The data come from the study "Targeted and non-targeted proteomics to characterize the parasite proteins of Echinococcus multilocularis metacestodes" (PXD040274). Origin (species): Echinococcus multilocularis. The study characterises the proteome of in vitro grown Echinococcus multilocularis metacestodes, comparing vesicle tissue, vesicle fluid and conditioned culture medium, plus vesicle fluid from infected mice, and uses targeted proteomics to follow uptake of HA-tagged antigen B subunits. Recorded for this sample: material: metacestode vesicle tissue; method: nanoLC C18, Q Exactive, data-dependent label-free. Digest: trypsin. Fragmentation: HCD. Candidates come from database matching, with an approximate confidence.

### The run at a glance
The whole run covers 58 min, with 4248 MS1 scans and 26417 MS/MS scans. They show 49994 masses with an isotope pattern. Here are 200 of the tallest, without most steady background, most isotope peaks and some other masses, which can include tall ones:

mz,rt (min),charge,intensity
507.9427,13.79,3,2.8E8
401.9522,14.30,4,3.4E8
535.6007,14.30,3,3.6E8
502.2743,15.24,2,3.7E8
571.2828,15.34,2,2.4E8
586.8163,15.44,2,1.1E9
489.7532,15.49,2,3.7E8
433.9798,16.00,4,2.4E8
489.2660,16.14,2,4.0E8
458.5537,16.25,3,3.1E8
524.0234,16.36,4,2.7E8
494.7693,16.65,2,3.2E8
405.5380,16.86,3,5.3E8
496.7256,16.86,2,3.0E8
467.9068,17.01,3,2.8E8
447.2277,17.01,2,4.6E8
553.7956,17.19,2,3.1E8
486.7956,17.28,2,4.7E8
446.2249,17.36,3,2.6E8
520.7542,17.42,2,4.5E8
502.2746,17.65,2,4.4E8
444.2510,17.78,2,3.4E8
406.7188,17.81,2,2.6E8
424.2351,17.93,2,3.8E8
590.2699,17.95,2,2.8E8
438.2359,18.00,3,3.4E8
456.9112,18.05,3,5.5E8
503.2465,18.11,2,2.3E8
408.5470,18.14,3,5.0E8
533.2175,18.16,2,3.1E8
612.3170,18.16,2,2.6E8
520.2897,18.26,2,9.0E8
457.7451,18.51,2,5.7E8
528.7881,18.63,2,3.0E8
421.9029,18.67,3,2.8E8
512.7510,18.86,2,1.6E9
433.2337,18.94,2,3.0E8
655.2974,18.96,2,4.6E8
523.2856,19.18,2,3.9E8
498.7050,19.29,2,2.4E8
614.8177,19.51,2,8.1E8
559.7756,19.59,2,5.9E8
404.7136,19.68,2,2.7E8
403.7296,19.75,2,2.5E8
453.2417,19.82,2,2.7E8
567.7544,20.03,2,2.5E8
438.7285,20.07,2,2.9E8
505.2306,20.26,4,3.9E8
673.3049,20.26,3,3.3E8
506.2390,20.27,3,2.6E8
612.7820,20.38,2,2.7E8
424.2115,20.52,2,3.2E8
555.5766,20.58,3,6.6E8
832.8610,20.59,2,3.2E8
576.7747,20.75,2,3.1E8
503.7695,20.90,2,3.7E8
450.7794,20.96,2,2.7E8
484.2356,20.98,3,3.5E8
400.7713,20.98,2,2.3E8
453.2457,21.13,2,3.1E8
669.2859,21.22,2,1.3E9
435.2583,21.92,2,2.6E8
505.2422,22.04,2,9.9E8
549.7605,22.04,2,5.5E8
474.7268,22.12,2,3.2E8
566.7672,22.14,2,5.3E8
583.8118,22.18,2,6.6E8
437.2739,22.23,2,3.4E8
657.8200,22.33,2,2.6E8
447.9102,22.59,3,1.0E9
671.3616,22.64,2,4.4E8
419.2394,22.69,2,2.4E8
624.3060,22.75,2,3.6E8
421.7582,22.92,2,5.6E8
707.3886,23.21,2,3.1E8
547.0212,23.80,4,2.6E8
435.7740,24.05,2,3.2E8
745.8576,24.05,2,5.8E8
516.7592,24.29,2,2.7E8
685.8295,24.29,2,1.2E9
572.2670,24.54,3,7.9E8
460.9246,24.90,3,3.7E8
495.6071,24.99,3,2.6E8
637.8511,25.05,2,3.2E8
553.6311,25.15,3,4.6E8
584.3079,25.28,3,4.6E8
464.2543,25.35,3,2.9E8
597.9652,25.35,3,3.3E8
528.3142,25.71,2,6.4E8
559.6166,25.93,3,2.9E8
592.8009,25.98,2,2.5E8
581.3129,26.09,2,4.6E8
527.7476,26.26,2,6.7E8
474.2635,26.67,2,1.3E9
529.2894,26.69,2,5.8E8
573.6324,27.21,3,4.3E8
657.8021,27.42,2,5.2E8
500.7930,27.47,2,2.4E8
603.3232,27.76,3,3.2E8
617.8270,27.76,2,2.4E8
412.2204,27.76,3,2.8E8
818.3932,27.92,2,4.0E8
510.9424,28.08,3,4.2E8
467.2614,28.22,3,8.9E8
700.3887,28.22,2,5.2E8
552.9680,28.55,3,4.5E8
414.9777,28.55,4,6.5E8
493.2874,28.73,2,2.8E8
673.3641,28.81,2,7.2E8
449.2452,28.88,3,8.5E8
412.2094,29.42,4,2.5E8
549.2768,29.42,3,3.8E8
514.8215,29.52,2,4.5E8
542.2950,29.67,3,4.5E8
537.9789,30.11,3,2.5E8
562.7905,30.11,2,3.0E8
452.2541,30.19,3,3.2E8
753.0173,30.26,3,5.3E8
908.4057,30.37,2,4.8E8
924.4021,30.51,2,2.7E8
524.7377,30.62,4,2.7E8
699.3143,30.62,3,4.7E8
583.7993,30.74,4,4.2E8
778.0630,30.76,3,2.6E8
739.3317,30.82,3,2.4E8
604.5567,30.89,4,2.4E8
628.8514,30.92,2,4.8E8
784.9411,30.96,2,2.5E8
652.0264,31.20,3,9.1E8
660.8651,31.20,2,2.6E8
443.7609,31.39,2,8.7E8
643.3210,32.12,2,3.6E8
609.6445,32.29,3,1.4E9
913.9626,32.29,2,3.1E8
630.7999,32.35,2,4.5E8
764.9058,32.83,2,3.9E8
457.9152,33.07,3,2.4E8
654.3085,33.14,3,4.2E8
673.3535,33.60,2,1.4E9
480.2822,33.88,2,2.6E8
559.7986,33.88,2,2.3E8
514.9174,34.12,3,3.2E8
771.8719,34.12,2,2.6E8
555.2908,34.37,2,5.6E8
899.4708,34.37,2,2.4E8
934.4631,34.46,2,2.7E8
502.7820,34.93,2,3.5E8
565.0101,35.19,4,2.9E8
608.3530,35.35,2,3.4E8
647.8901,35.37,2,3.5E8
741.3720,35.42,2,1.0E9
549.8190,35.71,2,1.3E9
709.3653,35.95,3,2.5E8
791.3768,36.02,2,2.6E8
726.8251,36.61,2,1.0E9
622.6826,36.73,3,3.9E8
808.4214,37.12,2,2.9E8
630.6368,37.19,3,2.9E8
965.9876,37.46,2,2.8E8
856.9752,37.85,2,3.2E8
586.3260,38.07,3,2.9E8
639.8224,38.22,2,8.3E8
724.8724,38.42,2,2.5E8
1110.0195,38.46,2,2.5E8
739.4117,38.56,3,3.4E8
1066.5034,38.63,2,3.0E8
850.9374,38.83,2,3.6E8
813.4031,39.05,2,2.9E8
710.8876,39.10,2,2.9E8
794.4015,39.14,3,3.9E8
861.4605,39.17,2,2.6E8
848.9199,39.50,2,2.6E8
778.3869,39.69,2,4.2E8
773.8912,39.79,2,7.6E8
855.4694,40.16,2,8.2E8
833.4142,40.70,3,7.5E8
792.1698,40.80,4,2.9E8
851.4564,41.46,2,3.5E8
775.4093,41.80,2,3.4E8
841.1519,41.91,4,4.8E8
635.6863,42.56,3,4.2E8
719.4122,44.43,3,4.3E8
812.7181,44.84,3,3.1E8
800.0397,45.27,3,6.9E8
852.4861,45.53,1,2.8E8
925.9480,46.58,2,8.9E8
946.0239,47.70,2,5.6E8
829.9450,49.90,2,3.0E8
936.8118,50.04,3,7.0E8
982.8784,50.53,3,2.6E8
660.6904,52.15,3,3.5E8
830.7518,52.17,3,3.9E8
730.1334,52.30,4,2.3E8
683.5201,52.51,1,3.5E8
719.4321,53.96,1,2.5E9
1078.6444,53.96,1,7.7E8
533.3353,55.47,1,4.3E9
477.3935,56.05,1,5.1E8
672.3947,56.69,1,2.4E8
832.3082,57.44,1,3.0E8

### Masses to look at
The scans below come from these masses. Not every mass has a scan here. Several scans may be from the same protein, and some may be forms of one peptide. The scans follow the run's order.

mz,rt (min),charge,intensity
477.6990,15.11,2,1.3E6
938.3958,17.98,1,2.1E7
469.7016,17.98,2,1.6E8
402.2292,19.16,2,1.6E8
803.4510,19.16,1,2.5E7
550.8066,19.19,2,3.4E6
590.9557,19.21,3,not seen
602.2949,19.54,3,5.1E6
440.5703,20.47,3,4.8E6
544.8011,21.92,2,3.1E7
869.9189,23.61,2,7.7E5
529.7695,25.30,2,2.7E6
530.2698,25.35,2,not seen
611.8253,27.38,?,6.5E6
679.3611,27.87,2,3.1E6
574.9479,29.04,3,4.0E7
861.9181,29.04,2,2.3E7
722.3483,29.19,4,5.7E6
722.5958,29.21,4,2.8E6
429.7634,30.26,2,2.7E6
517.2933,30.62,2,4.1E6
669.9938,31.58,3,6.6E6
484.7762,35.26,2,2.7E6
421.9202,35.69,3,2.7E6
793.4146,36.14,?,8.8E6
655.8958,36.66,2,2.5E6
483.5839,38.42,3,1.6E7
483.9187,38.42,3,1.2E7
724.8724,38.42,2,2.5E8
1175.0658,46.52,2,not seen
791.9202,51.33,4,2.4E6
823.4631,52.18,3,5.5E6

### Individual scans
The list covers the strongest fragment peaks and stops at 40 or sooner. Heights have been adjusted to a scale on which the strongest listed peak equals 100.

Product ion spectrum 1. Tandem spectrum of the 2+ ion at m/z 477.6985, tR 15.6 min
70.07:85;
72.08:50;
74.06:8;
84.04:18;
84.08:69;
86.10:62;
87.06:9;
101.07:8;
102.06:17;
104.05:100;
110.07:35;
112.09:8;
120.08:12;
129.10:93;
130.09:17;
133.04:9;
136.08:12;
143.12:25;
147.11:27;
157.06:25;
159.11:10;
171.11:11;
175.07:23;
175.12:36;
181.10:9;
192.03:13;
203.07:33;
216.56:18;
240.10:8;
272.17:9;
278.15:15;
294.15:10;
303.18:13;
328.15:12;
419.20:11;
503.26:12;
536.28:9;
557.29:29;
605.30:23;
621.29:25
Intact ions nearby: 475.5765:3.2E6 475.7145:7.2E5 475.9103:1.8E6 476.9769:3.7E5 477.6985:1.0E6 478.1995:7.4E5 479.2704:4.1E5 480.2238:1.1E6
Plausible peptides:
1) SDM(ox)PTEMK | 65%
2) SDMPTEM(ox)K | 35%
Source protein: Tegumental protein (EmuJ_000372400, A0A068XW45)
Marked peaks for the leading candidate: 70.07 immonium P; 74.06 immonium T; 84.04 immonium E-H2O; 84.08 immonium K-NH3; 102.06 immonium E; 104.05 immonium M; 129.10 y1-H2O; 130.09 y1-NH3; 147.11 y1; 175.07 a2; 203.07 b2; 278.15 y2; 294.15 y5-H2O^2+; 328.15 internal PTE; 605.30 y5

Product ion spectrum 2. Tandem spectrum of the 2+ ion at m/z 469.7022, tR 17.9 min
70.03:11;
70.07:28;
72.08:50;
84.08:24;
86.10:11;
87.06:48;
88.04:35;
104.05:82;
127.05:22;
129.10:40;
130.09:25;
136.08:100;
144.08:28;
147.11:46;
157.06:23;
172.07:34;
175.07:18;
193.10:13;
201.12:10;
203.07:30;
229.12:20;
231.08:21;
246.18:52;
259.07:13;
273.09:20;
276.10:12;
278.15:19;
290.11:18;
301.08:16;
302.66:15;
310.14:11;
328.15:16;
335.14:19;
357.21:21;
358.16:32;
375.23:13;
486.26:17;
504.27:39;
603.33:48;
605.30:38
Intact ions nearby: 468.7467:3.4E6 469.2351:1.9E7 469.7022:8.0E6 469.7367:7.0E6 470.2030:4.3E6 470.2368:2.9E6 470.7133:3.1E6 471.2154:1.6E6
Plausible peptides:
1) SDMPTEMK | 99%
Source protein: Tegumental protein (EmuJ_000372400, A0A068XW45)
Marked peaks: 70.07 immonium P; 84.08 immonium K-NH3; 88.04 immonium D; 104.05 immonium M; 129.10 y1-H2O; 130.09 y1-NH3; 147.11 y1; 175.07 a2; 203.07 b2; 278.15 y2; 310.14 internal PTE-H2O; 328.15 internal PTE; 605.30 y5
Further peaks fit a co-eluting peptide: NGYVEEVK (2+, m/z 469.24): 172.07 b2; 246.18 y2; 335.14 b3; 375.23 y3; 504.27 y4; 603.33 y5

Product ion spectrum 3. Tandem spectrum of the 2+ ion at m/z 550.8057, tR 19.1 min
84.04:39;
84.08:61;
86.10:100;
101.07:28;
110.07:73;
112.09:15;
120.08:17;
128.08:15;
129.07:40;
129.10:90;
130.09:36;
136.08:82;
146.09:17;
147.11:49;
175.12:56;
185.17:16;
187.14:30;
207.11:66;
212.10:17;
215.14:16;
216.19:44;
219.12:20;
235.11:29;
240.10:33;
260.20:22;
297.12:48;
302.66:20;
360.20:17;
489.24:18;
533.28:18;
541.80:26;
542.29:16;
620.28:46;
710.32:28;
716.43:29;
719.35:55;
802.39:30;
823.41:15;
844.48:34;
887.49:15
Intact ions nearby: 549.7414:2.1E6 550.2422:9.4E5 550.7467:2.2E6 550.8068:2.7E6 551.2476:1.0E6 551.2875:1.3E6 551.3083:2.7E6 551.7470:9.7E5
Plausible peptides:
1) QQGATQNLLK | 90%
Source protein: orotate phosphoribosyltransferase (EmuJ_000392000, A0A068XWX7)
Marked peaks: 84.04 immonium Q-NH3; 84.08 immonium K-NH3; 86.10 immonium L/I; 101.07 a1; 129.10 y1-H2O; 130.09 y1-NH3; 147.11 y1; 240.10 b2-NH3; 260.20 y2; 297.12 b3-NH3; 541.80 parent-H2O^2+; 542.29 parent-NH3^2+; 710.32 b7-H2O; 716.43 y6; 823.41 b8-H2O; 844.48 y8
Further peaks fit a co-eluting peptide: AYM(ox)VMENAR (2+, m/z 550.75): 175.12 y1; 235.11 b2; 360.20 y3; 489.24 y4; 620.28 y5; 719.35 y6

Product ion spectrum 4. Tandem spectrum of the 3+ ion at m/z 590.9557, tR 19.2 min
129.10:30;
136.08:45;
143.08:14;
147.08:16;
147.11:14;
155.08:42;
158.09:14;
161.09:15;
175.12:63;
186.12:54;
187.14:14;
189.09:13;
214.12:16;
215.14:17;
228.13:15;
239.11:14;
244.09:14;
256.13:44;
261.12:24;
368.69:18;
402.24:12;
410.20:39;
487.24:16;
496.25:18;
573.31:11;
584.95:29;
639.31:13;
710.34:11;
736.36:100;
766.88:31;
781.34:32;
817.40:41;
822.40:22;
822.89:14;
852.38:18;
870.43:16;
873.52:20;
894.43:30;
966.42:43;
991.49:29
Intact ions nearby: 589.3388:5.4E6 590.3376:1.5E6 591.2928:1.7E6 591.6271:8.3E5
Plausible peptides:
1) HTLQC(cam)VETERDNLR | 90%
Source protein: UDP galactose transporter (EmuJ_000209500, A0A087W1C5)
Marked peaks: 158.09 y1-NH3; 175.12 y1; 239.11 b2; 402.24 y3; 584.95 parent-H2O^3+; 710.34 y11^2+; 766.88 y12^2+; 817.40 y13^2+

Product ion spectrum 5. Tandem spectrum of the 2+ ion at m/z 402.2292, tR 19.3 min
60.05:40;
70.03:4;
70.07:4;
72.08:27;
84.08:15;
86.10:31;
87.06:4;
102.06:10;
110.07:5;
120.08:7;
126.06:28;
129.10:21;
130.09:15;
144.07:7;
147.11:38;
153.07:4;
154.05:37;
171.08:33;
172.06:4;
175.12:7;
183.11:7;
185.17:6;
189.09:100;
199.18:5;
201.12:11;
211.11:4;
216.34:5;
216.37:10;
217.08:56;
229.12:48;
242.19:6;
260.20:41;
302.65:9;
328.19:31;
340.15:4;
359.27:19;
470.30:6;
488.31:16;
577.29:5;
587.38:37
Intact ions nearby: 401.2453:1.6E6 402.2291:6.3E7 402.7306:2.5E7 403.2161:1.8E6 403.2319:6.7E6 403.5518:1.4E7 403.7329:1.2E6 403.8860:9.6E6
Plausible peptides:
1) SEVEVLK | 99%
Source protein: Tegumental protein (EmuJ_000372400, A0A068XW45)
Marked peaks: 60.05 a1; 72.08 immonium V; 84.08 immonium K-NH3; 86.10 immonium L/I; 102.06 immonium E; 129.10 y1-H2O; 130.09 y1-NH3; 147.11 y1; 189.09 a2; 201.12 internal EV-CO; 211.11 internal EV-H2O; 217.08 b2; 229.12 internal EV; 242.19 y2-H2O; 260.20 y2; 328.19 internal VEV; 359.27 y3; 470.30 y4-H2O; 488.31 y4; 587.38 y5

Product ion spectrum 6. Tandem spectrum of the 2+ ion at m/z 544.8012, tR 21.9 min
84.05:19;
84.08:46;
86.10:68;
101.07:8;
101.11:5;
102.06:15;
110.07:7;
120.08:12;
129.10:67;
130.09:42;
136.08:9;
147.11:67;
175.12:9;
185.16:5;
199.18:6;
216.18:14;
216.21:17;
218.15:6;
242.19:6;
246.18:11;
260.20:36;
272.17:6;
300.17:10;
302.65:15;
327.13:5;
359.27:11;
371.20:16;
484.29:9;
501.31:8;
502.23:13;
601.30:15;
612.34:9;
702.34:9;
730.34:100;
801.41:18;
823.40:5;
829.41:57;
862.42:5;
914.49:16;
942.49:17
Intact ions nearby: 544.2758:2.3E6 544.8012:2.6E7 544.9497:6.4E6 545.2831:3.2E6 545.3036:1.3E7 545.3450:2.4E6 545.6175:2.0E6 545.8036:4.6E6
Against scan 5, this peptide measures about 285.14 Da heavier. Shared peaks include scan 5's y1, y2 and y3. Shifted by that mass: scan 5's b2 to 502.23 (b4 here).
Plausible peptides:
1) (ac)-SRSEVEVLK | 99%
Source protein: Tegumental protein (EmuJ_000372400, A0A068XW45)
Marked peaks: 84.05 immonium E-H2O; 84.08 immonium K-NH3; 86.10 immonium L/I; 101.11 immonium K; 102.06 a1; 129.10 y1-H2O; 130.09 y1-NH3; 147.11 y1; 242.19 y2-H2O; 260.20 y2; 359.27 y3; 502.23 b4; 601.30 b5; 702.34 a6; 730.34 b6; 801.41 a7; 829.41 b7; 914.49 a8; 942.49 b8
Further peaks fit a co-eluting peptide: RVDIQPTEDFKER (3+, m/z 544.95): 175.12 y1; 371.20 b3; 484.29 b4; 612.34 b5; 823.40 y6

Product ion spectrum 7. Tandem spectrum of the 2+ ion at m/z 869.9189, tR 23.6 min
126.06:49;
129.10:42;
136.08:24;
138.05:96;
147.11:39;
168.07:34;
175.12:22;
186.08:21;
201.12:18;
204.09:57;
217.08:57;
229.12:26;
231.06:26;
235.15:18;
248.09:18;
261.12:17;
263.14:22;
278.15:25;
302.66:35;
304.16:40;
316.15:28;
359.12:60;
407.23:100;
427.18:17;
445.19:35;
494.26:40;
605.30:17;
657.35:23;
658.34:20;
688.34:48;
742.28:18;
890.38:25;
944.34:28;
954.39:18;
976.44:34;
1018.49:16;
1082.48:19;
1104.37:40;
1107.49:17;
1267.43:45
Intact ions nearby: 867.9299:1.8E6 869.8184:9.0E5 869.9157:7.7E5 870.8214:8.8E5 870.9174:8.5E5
Relative to scan 2, this peptide measures about 800.43 Da heavier. The peaks in common include scan 2's y1, y2 and y5.
Plausible peptides:
1) SEVEVLKSDM(ox)PTEMK | 99%
Source protein: Tegumental protein (EmuJ_000372400, A0A068XW45)
Marked peaks: 129.10 y1-H2O; 147.11 y1; 217.08 b2; 261.12 y2-NH3; 278.15 y2; 316.15 b3; 427.18 b4-H2O; 445.19 b4; 494.26 b9^2+; 605.30 y5; 657.35 b6; 688.34 y6-CH4SO; 954.39 y8; 1018.49 y9-CH4SO; 1082.48 y9

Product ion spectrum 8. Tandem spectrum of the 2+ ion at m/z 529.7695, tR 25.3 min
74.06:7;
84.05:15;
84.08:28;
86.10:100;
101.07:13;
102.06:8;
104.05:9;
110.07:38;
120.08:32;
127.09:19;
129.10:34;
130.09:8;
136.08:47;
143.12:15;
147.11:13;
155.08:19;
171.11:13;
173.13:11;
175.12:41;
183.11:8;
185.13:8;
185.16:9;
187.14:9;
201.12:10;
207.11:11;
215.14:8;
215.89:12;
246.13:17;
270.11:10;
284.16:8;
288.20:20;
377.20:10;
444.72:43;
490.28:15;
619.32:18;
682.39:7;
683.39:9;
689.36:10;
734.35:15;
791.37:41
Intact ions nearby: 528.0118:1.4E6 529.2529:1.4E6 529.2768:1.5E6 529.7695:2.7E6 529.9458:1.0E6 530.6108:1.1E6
Plausible peptides:
1) LGPGDEIMAR | 99%
Source protein: DNA directed RNA polymerases I and III subunit (EmuJ_000860800, A0A068Y929)
Marked peaks: 84.05 immonium E-H2O; 86.10 immonium L/I; 102.06 immonium E; 104.05 immonium M; 127.09 internal GP-CO; 143.12 a2; 155.08 internal GP; 171.11 b2; 175.12 y1; 270.11 internal PGD; 377.20 y3; 444.72 y8^2+; 490.28 y4; 619.32 y5; 734.35 y6; 791.37 y7

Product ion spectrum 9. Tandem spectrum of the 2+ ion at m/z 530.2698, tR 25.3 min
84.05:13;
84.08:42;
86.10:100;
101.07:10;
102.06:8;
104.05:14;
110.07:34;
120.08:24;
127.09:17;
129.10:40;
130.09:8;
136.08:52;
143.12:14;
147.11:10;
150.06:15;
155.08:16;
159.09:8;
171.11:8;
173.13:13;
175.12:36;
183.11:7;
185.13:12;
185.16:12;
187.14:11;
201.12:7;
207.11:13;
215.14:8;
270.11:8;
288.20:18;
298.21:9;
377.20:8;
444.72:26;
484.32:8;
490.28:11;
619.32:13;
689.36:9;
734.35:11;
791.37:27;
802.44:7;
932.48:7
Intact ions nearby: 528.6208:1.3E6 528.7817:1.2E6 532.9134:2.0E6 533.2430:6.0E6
Plausible peptides:
1) LGPGDEIMAR selected as M+1 | 99%
Source protein: DNA directed RNA polymerases I and III subunit (EmuJ_000860800, A0A068Y929)
Marked peaks: 84.05 immonium E-H2O; 86.10 immonium L/I; 102.06 immonium E; 104.05 immonium M; 143.12 a2; 171.11 b2; 175.12 y1; 270.11 internal PGD; 377.20 y3; 444.72 y8^2+; 490.28 y4; 619.32 y5; 734.35 y6; 791.37 y7

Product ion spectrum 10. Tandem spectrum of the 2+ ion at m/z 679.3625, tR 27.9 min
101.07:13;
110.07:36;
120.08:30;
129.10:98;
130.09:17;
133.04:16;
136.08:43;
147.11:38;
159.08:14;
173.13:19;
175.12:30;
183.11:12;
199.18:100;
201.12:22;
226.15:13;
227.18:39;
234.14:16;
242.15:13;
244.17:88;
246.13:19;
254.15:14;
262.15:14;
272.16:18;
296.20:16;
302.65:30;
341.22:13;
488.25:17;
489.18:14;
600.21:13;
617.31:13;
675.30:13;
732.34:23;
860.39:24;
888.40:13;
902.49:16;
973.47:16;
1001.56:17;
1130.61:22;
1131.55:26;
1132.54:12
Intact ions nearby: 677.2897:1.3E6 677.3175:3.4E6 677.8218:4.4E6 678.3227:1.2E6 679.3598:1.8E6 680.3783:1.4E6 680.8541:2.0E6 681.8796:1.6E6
Plausible peptides:
1) LLSALQDC(cam)NVPK | 99%
Source protein: sn-1-specific diacylglycerol lipase (A0A068Y9B3)
Marked peaks: 101.07 immonium Q; 129.10 y1-H2O; 130.09 y1-NH3; 133.04 immonium C(cam); 147.11 y1; 199.18 a2; 226.15 y2-H2O; 227.18 b2; 244.17 y2; 254.15 internal LSA-H2O; 272.16 internal LSA; 296.20 b3-H2O; 489.18 internal DC(cam)NV; 617.31 y5; 732.34 y6; 860.39 y7; 973.47 y8; 1131.55 y10

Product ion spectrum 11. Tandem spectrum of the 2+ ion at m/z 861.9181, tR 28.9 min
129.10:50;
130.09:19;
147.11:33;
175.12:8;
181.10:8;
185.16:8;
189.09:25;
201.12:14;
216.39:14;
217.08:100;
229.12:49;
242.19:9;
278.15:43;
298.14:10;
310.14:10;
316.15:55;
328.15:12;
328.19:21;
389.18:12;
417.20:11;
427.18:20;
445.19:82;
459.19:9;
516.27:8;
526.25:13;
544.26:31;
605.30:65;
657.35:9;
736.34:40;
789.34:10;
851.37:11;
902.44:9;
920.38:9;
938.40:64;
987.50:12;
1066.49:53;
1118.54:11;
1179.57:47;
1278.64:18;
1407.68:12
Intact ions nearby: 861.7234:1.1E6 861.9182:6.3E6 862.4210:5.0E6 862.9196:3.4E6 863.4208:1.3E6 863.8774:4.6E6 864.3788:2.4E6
Against scan 7, this peptide measures about 16.00 Da lighter. Recurring here: that scan's b2, b3, b4, b6, y1, y2 and y5. Shifted by that mass: that scan's y8 to 938.40, y9 to 1066.49.
Plausible peptides:
1) SEVEVLKSDMPTEMK | 99%
Source protein: Tegumental protein (EmuJ_000372400, A0A068XW45)
Marked peaks: 129.10 y1-H2O; 130.09 y1-NH3; 147.11 y1; 189.09 a2; 201.12 internal EV-CO; 217.08 b2; 229.12 internal EV; 242.19 internal LK; 278.15 y2; 298.14 b3-H2O; 310.14 internal PTE-H2O; 316.15 b3; 328.15 internal PTE; 328.19 internal VEV; 389.18 y3-H2O; 417.20 a4; 427.18 b4-H2O; 445.19 b4; 459.19 internal MPTE; 516.27 a5; 526.25 b5-H2O; 544.26 b5; 605.30 y5; 657.35 b6; 736.34 y6; 851.37 y7; 920.38 y8-H2O; 938.40 y8; 987.50 b9; 1066.49 y9; 1118.54 b10; 1179.57 y10; 1278.64 y11; 1407.68 y12

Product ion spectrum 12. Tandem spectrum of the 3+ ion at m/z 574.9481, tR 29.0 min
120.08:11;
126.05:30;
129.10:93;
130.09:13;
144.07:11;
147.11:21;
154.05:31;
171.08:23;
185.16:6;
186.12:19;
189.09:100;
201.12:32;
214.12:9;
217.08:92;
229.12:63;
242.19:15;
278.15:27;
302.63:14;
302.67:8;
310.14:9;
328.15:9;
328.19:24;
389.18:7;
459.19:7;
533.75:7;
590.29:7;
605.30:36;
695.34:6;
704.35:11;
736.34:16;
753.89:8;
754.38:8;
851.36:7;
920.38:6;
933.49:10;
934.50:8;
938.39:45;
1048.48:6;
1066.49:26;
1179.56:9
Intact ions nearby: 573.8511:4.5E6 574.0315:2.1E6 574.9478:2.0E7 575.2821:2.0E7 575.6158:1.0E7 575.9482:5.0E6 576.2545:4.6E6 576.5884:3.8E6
The same neutral mass as scan 11, at another charge and at about the same time. Recurring here: scan 11's y1, y2, y5, y6, y7, y8, y9 and y10.
Plausible peptides:
1) SEVEVLKSDMPTEMK | 99%
Source protein: Tegumental protein (EmuJ_000372400, A0A068XW45)
Marked peaks: 129.10 y1-H2O; 130.09 y1-NH3; 147.11 y1; 189.09 a2; 201.12 internal EV-CO; 217.08 b2; 229.12 internal EV; 242.19 internal LK; 278.15 y2; 310.14 internal PTE-H2O; 328.15 internal PTE; 328.19 internal VEV; 389.18 y3-H2O; 533.75 y9^2+; 590.29 y10^2+; 605.30 y5; 695.34 y12-H2O^2+; 704.35 y12^2+; 736.34 y6; 851.36 y7; 920.38 y8-H2O; 938.39 y8; 1048.48 y9-H2O; 1066.49 y9; 1179.56 y10

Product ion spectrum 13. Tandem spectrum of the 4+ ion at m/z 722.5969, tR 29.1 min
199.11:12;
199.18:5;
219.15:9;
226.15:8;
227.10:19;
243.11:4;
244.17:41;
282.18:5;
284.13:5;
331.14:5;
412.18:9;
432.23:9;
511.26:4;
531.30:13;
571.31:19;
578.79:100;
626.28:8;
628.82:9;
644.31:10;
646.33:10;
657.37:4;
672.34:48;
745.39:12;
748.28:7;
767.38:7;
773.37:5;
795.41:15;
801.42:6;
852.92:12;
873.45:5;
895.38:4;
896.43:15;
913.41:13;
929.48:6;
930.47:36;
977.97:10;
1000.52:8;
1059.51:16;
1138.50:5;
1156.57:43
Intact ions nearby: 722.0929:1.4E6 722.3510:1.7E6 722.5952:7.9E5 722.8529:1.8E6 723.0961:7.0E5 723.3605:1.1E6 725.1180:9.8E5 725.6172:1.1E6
Plausible peptides:
1) SAPAISSSTEYSDFVSDSTTSTHRPVR selected as M+2 | 90%
Source protein: sn-1-specific diacylglycerol lipase (A0A068Y9B3)
Marked peaks: 282.18 internal PAI; 571.31 y10^2+; 628.82 y11^2+; 672.34 y12^2+; 795.41 y14^2+; 852.92 y15^2+; 896.43 y16^2+; 977.97 y17^2+

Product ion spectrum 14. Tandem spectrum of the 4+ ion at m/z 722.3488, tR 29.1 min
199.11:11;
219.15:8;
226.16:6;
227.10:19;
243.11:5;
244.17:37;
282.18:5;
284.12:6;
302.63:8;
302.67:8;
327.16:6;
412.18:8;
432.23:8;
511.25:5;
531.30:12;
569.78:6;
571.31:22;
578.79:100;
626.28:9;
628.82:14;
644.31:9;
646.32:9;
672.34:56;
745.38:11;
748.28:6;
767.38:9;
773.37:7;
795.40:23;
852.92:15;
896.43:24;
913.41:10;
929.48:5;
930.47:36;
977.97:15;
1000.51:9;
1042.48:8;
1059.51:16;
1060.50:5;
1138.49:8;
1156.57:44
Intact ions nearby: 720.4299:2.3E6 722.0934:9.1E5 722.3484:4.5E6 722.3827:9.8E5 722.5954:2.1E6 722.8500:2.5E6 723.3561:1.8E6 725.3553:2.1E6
Plausible peptides:
1) SAPAISSSTEYSDFVSDSTTSTHRPVR selected as M+1 | 90%
Source protein: sn-1-specific diacylglycerol lipase (A0A068Y9B3)
Marked peaks: 282.18 internal PAI; 327.16 b4; 571.31 y10^2+; 628.82 y11^2+; 672.34 y12^2+; 795.40 y14^2+; 852.92 y15^2+; 896.43 y16^2+; 977.97 y17^2+; 1042.48 y18^2+

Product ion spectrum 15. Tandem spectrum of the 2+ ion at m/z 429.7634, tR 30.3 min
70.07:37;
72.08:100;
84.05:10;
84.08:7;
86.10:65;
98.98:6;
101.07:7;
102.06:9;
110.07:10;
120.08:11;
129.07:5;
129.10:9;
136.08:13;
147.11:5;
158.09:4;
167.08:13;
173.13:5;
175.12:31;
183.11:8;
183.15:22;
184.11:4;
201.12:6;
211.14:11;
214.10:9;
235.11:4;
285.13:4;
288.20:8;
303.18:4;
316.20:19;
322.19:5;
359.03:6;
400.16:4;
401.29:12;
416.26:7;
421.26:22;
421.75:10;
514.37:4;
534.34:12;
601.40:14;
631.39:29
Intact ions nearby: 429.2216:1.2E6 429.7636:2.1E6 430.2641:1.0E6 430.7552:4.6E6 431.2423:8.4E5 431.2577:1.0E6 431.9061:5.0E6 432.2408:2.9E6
Plausible peptides:
1) GAVPIVFR | 99%
Source protein: Propionyl-CoA carboxylase beta chain, mitochondrial (EmuJ_000506900, A0A068Y3Q9)
Marked peaks: 70.07 immonium P; 72.08 immonium V; 86.10 immonium L/I; 101.07 a2; 120.08 immonium F; 129.07 b2; 158.09 y1-NH3; 175.12 y1; 183.15 internal PI-CO; 211.14 internal PI; 316.20 y5^2+; 322.19 y2; 421.26 y3; 534.34 y4; 631.39 y5

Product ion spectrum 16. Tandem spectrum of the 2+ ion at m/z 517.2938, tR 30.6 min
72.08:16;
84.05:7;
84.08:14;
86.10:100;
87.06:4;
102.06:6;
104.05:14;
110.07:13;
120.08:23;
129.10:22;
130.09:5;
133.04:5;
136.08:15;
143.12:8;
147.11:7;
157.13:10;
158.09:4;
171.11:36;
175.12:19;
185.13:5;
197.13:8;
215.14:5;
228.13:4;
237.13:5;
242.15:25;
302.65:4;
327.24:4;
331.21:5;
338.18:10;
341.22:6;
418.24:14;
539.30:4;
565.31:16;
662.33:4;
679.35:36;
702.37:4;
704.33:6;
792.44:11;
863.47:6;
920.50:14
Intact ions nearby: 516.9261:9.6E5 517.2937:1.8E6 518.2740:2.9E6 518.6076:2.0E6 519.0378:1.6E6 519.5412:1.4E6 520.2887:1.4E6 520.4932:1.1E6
Plausible peptides:
1) LGALNFSGVR | 99%
Source protein: orotate phosphoribosyltransferase (EmuJ_000392000, A0A068XWX7)
Marked peaks: 72.08 immonium V; 86.10 immonium L/I; 87.06 immonium N; 120.08 immonium F; 143.12 a2; 157.13 internal AL-CO; 158.09 y1-NH3; 171.11 b2; 175.12 y1; 185.13 internal AL; 228.13 internal LN; 242.15 b3; 331.21 y3; 418.24 y4; 565.31 y5; 662.33 y6-NH3; 679.35 y6; 792.44 y7; 863.47 y8; 920.50 y9

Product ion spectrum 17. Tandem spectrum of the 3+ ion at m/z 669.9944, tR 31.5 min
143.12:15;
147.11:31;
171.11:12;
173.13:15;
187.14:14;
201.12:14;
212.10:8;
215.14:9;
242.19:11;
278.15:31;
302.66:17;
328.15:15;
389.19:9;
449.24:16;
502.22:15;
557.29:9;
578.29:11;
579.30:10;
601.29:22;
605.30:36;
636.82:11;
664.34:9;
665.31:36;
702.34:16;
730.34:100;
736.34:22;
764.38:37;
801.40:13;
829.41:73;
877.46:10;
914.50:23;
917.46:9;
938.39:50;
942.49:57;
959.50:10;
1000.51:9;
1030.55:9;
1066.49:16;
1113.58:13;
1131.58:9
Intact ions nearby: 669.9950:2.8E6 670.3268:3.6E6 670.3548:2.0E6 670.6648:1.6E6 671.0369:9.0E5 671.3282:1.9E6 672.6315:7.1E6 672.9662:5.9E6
Compared with scan 6, the neutral mass is about 919.37 Da heavier. Recurring here: that scan's b4, b5, b6, b7, b8 and y1.
Plausible peptides:
1) (ac)-SRSEVEVLKSDMPTEMK | 99%
Source protein: Tegumental protein (EmuJ_000372400, A0A068XW45)
Marked peaks: 147.11 y1; 242.19 internal LK; 278.15 y2; 328.15 internal PTE; 389.19 y3-H2O; 502.22 b4; 579.30 b10^2+; 601.29 b5; 605.30 y5; 636.82 b11^2+; 702.34 b12^2+; 730.34 b6; 736.34 y6; 801.40 b14^2+; 829.41 b7; 914.50 a8; 938.39 y8; 942.49 b8; 1066.49 y9
Further peaks fit a co-eluting peptide: LSDSSGKLELTIVSEGSASK (3+, m/z 670.02): 201.12 b2; 449.24 y5; 665.31 y7; 764.38 y8; 877.46 y9; 917.46 b9; 1030.55 b10; 1131.58 b11

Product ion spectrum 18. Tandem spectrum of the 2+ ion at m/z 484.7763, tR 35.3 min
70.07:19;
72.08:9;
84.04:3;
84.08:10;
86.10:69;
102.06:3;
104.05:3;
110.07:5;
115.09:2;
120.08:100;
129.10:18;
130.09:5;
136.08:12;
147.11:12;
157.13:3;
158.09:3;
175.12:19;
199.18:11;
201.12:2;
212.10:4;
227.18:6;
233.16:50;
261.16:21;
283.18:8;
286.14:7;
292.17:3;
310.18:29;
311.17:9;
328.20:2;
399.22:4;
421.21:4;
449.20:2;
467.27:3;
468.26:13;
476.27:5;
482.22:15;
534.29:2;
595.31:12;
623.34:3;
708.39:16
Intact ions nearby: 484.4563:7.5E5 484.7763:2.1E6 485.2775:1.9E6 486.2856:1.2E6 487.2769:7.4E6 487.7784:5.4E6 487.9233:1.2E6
Plausible peptides:
1) FLLIGDYK | 99%
Source protein: orotate phosphoribosyltransferase (EmuJ_000392000, A0A068XWX7)
Marked peaks: 84.08 immonium K-NH3; 86.10 immonium L/I; 120.08 immonium F; 129.10 y1-H2O; 130.09 y1-NH3; 136.08 immonium Y; 147.11 y1; 199.18 internal LL-CO; 227.18 internal LL; 233.16 a2; 261.16 b2; 286.14 internal IGD; 292.17 y2-H2O; 310.18 y2; 399.22 internal LIGD; 449.20 internal IGDY; 476.27 parent-NH3^2+; 482.22 y4; 595.31 y5; 708.39 y6

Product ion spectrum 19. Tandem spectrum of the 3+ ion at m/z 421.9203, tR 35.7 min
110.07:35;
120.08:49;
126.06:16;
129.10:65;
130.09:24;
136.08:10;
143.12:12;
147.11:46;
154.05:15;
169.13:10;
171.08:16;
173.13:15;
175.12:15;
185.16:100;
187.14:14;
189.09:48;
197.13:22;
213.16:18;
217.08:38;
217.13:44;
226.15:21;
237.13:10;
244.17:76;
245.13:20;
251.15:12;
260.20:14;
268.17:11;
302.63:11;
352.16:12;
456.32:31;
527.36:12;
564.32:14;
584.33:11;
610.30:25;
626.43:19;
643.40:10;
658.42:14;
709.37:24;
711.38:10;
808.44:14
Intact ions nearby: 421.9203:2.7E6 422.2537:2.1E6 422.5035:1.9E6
Plausible peptides:
1) LVPFLDHVVPK | 90%
Source protein: Propionyl-CoA carboxylase beta chain, mitochondrial (EmuJ_000506900, A0A068Y3Q9)
Marked peaks: 110.07 immonium H; 120.08 immonium F; 129.10 y1-H2O; 130.09 y1-NH3; 147.11 y1; 185.16 a2; 213.16 b2; 226.15 y2-H2O; 244.17 y2; 352.16 internal DHV; 610.30 internal PFLDH; 709.37 internal PFLDHV

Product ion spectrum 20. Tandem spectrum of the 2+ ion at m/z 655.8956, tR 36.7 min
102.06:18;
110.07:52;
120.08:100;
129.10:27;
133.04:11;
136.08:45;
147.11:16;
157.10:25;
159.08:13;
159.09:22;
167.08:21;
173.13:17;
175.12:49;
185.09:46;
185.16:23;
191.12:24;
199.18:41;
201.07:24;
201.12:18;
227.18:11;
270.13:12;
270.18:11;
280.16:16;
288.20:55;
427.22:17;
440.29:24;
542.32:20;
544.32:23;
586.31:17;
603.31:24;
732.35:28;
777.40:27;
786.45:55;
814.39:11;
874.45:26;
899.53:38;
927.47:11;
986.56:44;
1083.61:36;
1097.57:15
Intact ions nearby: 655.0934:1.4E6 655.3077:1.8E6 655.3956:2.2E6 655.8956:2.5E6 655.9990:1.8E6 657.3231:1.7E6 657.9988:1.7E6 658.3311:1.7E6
Plausible peptides:
1) LLPSIEINGVVR selected as M+1 | 99%
Source protein: DNA directed RNA polymerases I and III subunit (EmuJ_000860800, A0A068Y929)
Marked peaks: 102.06 immonium E; 175.12 y1; 199.18 a2; 227.18 b2; 427.22 internal PSIE; 542.32 y10^2+; 544.32 y5; 786.45 y7; 899.53 y8; 986.56 y9; 1083.61 y10

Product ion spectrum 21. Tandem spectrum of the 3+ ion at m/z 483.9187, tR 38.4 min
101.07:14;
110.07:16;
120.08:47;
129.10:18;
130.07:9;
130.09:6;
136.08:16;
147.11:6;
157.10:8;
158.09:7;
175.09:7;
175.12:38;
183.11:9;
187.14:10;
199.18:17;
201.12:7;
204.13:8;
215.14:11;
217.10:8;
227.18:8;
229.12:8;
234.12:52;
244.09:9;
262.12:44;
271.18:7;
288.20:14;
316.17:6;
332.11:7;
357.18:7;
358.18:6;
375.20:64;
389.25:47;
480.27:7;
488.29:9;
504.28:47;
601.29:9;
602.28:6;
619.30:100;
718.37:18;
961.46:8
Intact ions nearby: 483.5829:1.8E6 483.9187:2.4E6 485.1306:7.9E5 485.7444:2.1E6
Plausible peptides:
1) NFIIDQVDDTLR selected as M+1 | 99%
Source protein: Tegumental protein (EmuJ_000372400, A0A068XW45)
Marked peaks: 101.07 immonium Q; 120.08 immonium F; 158.09 y1-NH3; 175.12 y1; 187.14 internal TL-CO; 199.18 internal II-CO; 201.12 internal ID-CO; 215.14 internal TL; 227.18 internal II; 229.12 internal ID; 234.12 a2; 244.09 internal DQ; 262.12 b2; 271.18 y2-NH3; 288.20 y2; 332.11 internal DDT; 358.18 b3-NH3; 375.20 b3; 389.25 y3; 488.29 b4; 504.28 y4; 601.29 y5-H2O; 619.30 y5; 718.37 y6; 961.46 y8

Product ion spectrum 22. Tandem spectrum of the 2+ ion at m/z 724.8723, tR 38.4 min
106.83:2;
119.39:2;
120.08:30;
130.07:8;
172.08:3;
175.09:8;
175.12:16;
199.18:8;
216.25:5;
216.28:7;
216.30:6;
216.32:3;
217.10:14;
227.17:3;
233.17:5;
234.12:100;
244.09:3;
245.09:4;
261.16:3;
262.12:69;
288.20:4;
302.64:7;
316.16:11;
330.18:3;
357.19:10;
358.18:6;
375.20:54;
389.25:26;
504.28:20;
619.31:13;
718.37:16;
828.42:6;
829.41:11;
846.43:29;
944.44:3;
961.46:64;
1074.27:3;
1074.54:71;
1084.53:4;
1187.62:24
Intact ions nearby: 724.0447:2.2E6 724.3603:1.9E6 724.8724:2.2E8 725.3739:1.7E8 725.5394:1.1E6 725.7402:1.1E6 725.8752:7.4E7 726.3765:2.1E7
Plausible peptides:
1) NFIIDQVDDTLR | 99%
Source protein: Tegumental protein (EmuJ_000372400, A0A068XW45)
Marked peaks: 120.08 immonium F; 175.12 y1; 199.18 internal II-CO; 227.17 internal II; 233.17 internal FI-CO; 234.12 a2; 244.09 internal DQ; 245.09 b2-NH3; 261.16 internal FI; 262.12 b2; 288.20 y2; 357.19 b3-H2O; 358.18 b3-NH3; 375.20 b3; 389.25 y3; 504.28 y4; 619.31 y5; 718.37 y6; 828.42 y7-H2O; 829.41 y7-NH3; 846.43 y7; 944.44 y8-NH3; 961.46 y8; 1074.54 y9; 1187.62 y10

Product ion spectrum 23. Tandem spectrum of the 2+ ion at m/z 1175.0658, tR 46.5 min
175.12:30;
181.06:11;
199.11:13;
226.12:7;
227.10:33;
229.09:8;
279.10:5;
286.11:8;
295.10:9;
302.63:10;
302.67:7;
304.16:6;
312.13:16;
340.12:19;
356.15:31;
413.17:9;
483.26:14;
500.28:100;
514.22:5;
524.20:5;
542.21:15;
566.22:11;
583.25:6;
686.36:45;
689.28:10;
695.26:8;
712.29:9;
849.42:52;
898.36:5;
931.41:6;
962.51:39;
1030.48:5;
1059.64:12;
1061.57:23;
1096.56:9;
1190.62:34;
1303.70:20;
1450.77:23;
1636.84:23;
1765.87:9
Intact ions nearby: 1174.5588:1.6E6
Plausible peptides: no confident match

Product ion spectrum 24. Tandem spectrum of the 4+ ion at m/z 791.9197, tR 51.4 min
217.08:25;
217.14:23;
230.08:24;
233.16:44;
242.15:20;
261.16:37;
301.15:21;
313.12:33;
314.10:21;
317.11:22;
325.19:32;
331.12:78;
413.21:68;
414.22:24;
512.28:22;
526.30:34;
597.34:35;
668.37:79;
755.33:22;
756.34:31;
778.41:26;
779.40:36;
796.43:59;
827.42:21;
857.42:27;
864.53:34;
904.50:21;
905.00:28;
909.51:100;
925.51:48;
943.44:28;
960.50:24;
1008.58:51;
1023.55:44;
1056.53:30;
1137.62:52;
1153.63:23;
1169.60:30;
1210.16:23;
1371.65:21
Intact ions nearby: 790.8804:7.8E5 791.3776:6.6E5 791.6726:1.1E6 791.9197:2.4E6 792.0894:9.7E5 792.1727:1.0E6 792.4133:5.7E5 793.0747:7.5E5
Plausible peptides:
1) NSELSN(deam)VLLIRDELSNDLEVLQAALHEK selected as M+1 | 55%
2) NSELSNVLLIRDELSNDLEVLQAALHEK selected as M+2 | 30%
3) none of these | 15%
Source protein: UDP galactose transporter (EmuJ_000209500, A0A087W1C5)
Marked peaks for the leading candidate: 217.08 internal SE; 230.08 internal ND; 242.15 internal LQ; 313.12 b3-H2O; 314.10 b3-NH3; 317.11 internal SND; 331.12 b3; 413.21 y3; 526.30 y4; 597.34 y5; 668.37 y6; 778.41 y7-H2O; 779.40 y7-NH3; 796.43 y7; 909.51 y8; 1008.58 y9; 1137.62 y10; 1153.63 y20^2+; 1210.16 y21^2+

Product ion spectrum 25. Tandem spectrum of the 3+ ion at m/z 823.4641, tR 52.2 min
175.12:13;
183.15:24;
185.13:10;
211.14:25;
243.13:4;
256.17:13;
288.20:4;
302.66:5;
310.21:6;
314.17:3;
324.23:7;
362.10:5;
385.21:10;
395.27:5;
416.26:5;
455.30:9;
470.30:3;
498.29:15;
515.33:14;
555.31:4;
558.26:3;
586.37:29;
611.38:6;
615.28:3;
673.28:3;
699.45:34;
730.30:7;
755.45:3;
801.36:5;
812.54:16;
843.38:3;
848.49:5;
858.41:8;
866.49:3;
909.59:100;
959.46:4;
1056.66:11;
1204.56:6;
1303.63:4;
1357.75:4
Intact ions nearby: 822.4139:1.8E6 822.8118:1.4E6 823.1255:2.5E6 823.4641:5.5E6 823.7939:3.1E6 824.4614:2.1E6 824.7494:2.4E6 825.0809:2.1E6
Plausible peptides:
1) IAALEIGPTLMDDAFPLLAVQLR selected as M+1 | 98%
Source protein: orotate phosphoribosyltransferase (EmuJ_000392000, A0A068XWX7)
Marked peaks: 175.12 y1; 183.15 internal PL-CO; 185.13 b2; 211.14 internal PL; 243.13 internal LE; 256.17 b3; 288.20 y2; 314.17 internal ALE; 324.23 internal PLL; 362.10 internal MDD; 385.21 internal AALE; 395.27 internal PLLA; 416.26 y3; 455.30 y8^2+; 470.30 a5; 498.29 b5; 515.33 y4; 558.26 internal PTLMD; 586.37 y5; 611.38 b6; 699.45 y6; 812.54 y7; 848.49 b9-H2O; 909.59 y8; 1056.66 y9; 1357.75 y12

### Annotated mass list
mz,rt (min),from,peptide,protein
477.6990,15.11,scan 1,SDM(ox)PTEMK (site uncertain),Tegumental protein (A0A068XW45)
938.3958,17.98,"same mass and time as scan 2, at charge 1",SDMPTEMK,Tegumental protein (A0A068XW45)
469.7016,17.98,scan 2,SDMPTEMK,Tegumental protein (A0A068XW45)
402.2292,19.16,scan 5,SEVEVLK,Tegumental protein (A0A068XW45)
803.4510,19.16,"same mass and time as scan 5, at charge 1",SEVEVLK,Tegumental protein (A0A068XW45)
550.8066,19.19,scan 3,QQGATQNLLK,orotate phosphoribosyltransferase (A0A068XWX7)
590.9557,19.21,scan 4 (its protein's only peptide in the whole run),HTLQC(cam)VETERDNLR,UDP galactose transporter (A0A087W1C5) (rests on one peptide)
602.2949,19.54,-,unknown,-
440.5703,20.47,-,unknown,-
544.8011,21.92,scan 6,(ac)-SRSEVEVLK,Tegumental protein (A0A068XW45)
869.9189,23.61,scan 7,SEVEVLKSDM(ox)PTEMK,Tegumental protein (A0A068XW45)
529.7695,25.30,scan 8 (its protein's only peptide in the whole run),LGPGDEIMAR,DNA directed RNA polymerases I and III subunit (A0A068Y929) (rests on one peptide)
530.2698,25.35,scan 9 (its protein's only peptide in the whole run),LGPGDEIMAR selected as M+1,DNA directed RNA polymerases I and III subunit (A0A068Y929) (rests on one peptide)
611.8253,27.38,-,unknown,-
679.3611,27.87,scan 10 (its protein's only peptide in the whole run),LLSALQDC(cam)NVPK,sn-1-specific diacylglycerol lipase (A0A068Y9B3) (rests on one peptide)
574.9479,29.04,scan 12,SEVEVLKSDMPTEMK,Tegumental protein (A0A068XW45)
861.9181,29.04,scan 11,SEVEVLKSDMPTEMK,Tegumental protein (A0A068XW45)
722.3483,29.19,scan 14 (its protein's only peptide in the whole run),SAPAISSSTEYSDFVSDSTTSTHRPVR selected as M+1,sn-1-specific diacylglycerol lipase (A0A068Y9B3) (rests on one peptide)
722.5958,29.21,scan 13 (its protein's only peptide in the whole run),SAPAISSSTEYSDFVSDSTTSTHRPVR selected as M+2,sn-1-specific diacylglycerol lipase (A0A068Y9B3) (rests on one peptide)
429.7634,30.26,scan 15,GAVPIVFR,"Propionyl-CoA carboxylase beta chain, mitochondrial (A0A068Y3Q9)"
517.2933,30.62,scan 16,LGALNFSGVR,orotate phosphoribosyltransferase (A0A068XWX7)
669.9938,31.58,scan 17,(ac)-SRSEVEVLKSDMPTEMK,Tegumental protein (A0A068XW45)
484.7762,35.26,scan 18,FLLIGDYK,orotate phosphoribosyltransferase (A0A068XWX7)
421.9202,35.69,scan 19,LVPFLDHVVPK,"Propionyl-CoA carboxylase beta chain, mitochondrial (A0A068Y3Q9)"
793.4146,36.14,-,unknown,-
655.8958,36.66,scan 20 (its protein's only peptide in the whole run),LLPSIEINGVVR selected as M+1,DNA directed RNA polymerases I and III subunit (A0A068Y929) (rests on one peptide)
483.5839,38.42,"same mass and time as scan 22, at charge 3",NFIIDQVDDTLR,Tegumental protein (A0A068XW45)
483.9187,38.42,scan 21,NFIIDQVDDTLR selected as M+1,Tegumental protein (A0A068XW45)
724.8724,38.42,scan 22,NFIIDQVDDTLR,Tegumental protein (A0A068XW45)
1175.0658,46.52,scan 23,unknown,-
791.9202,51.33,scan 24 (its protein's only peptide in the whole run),NSELSN(deam)VLLIRDELSNDLEVLQAALHEK selected as M+1 (uncertain),UDP galactose transporter (A0A087W1C5) (rests on one peptide)
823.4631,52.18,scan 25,IAALEIGPTLMDDAFPLLAVQLR selected as M+1,orotate phosphoribosyltransferase (A0A068XWX7)

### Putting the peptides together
- Scans 1, 2, 5, 6, 7, 11, 12, 17, 21 and 22: 6 peptides of Tegumental protein (EmuJ_000372400, A0A068XW45). These scans cover residues 2-30 of its 109 residues.
- Scans 3, 16, 18 and 25: 4 peptides of orotate phosphoribosyltransferase (EmuJ_000392000, A0A068XWX7). These scans cover residues 26-35, 165-174, 272-294 and 302-309 of its 472 residues.
- Scans 4 and 24: 2 peptides of UDP galactose transporter (EmuJ_000209500, A0A087W1C5). These scans cover residues 450-463 and 561-588 of its 1182 residues.
- Scans 8, 9 and 20: 2 peptides of DNA directed RNA polymerases I and III subunit (EmuJ_000860800, A0A068Y929). These scans cover residues 197-206 and 230-241 of its 476 residues.
- Scans 10, 13 and 14: 2 peptides of sn-1-specific diacylglycerol lipase (A0A068Y9B3). These scans cover residues 536-547 and 600-626 of its 805 residues.
- Scans 15 and 19: 2 peptides of Propionyl-CoA carboxylase beta chain, mitochondrial (EmuJ_000506900, A0A068Y3Q9). These scans cover residues 292-302 and 461-468 of its 540 residues.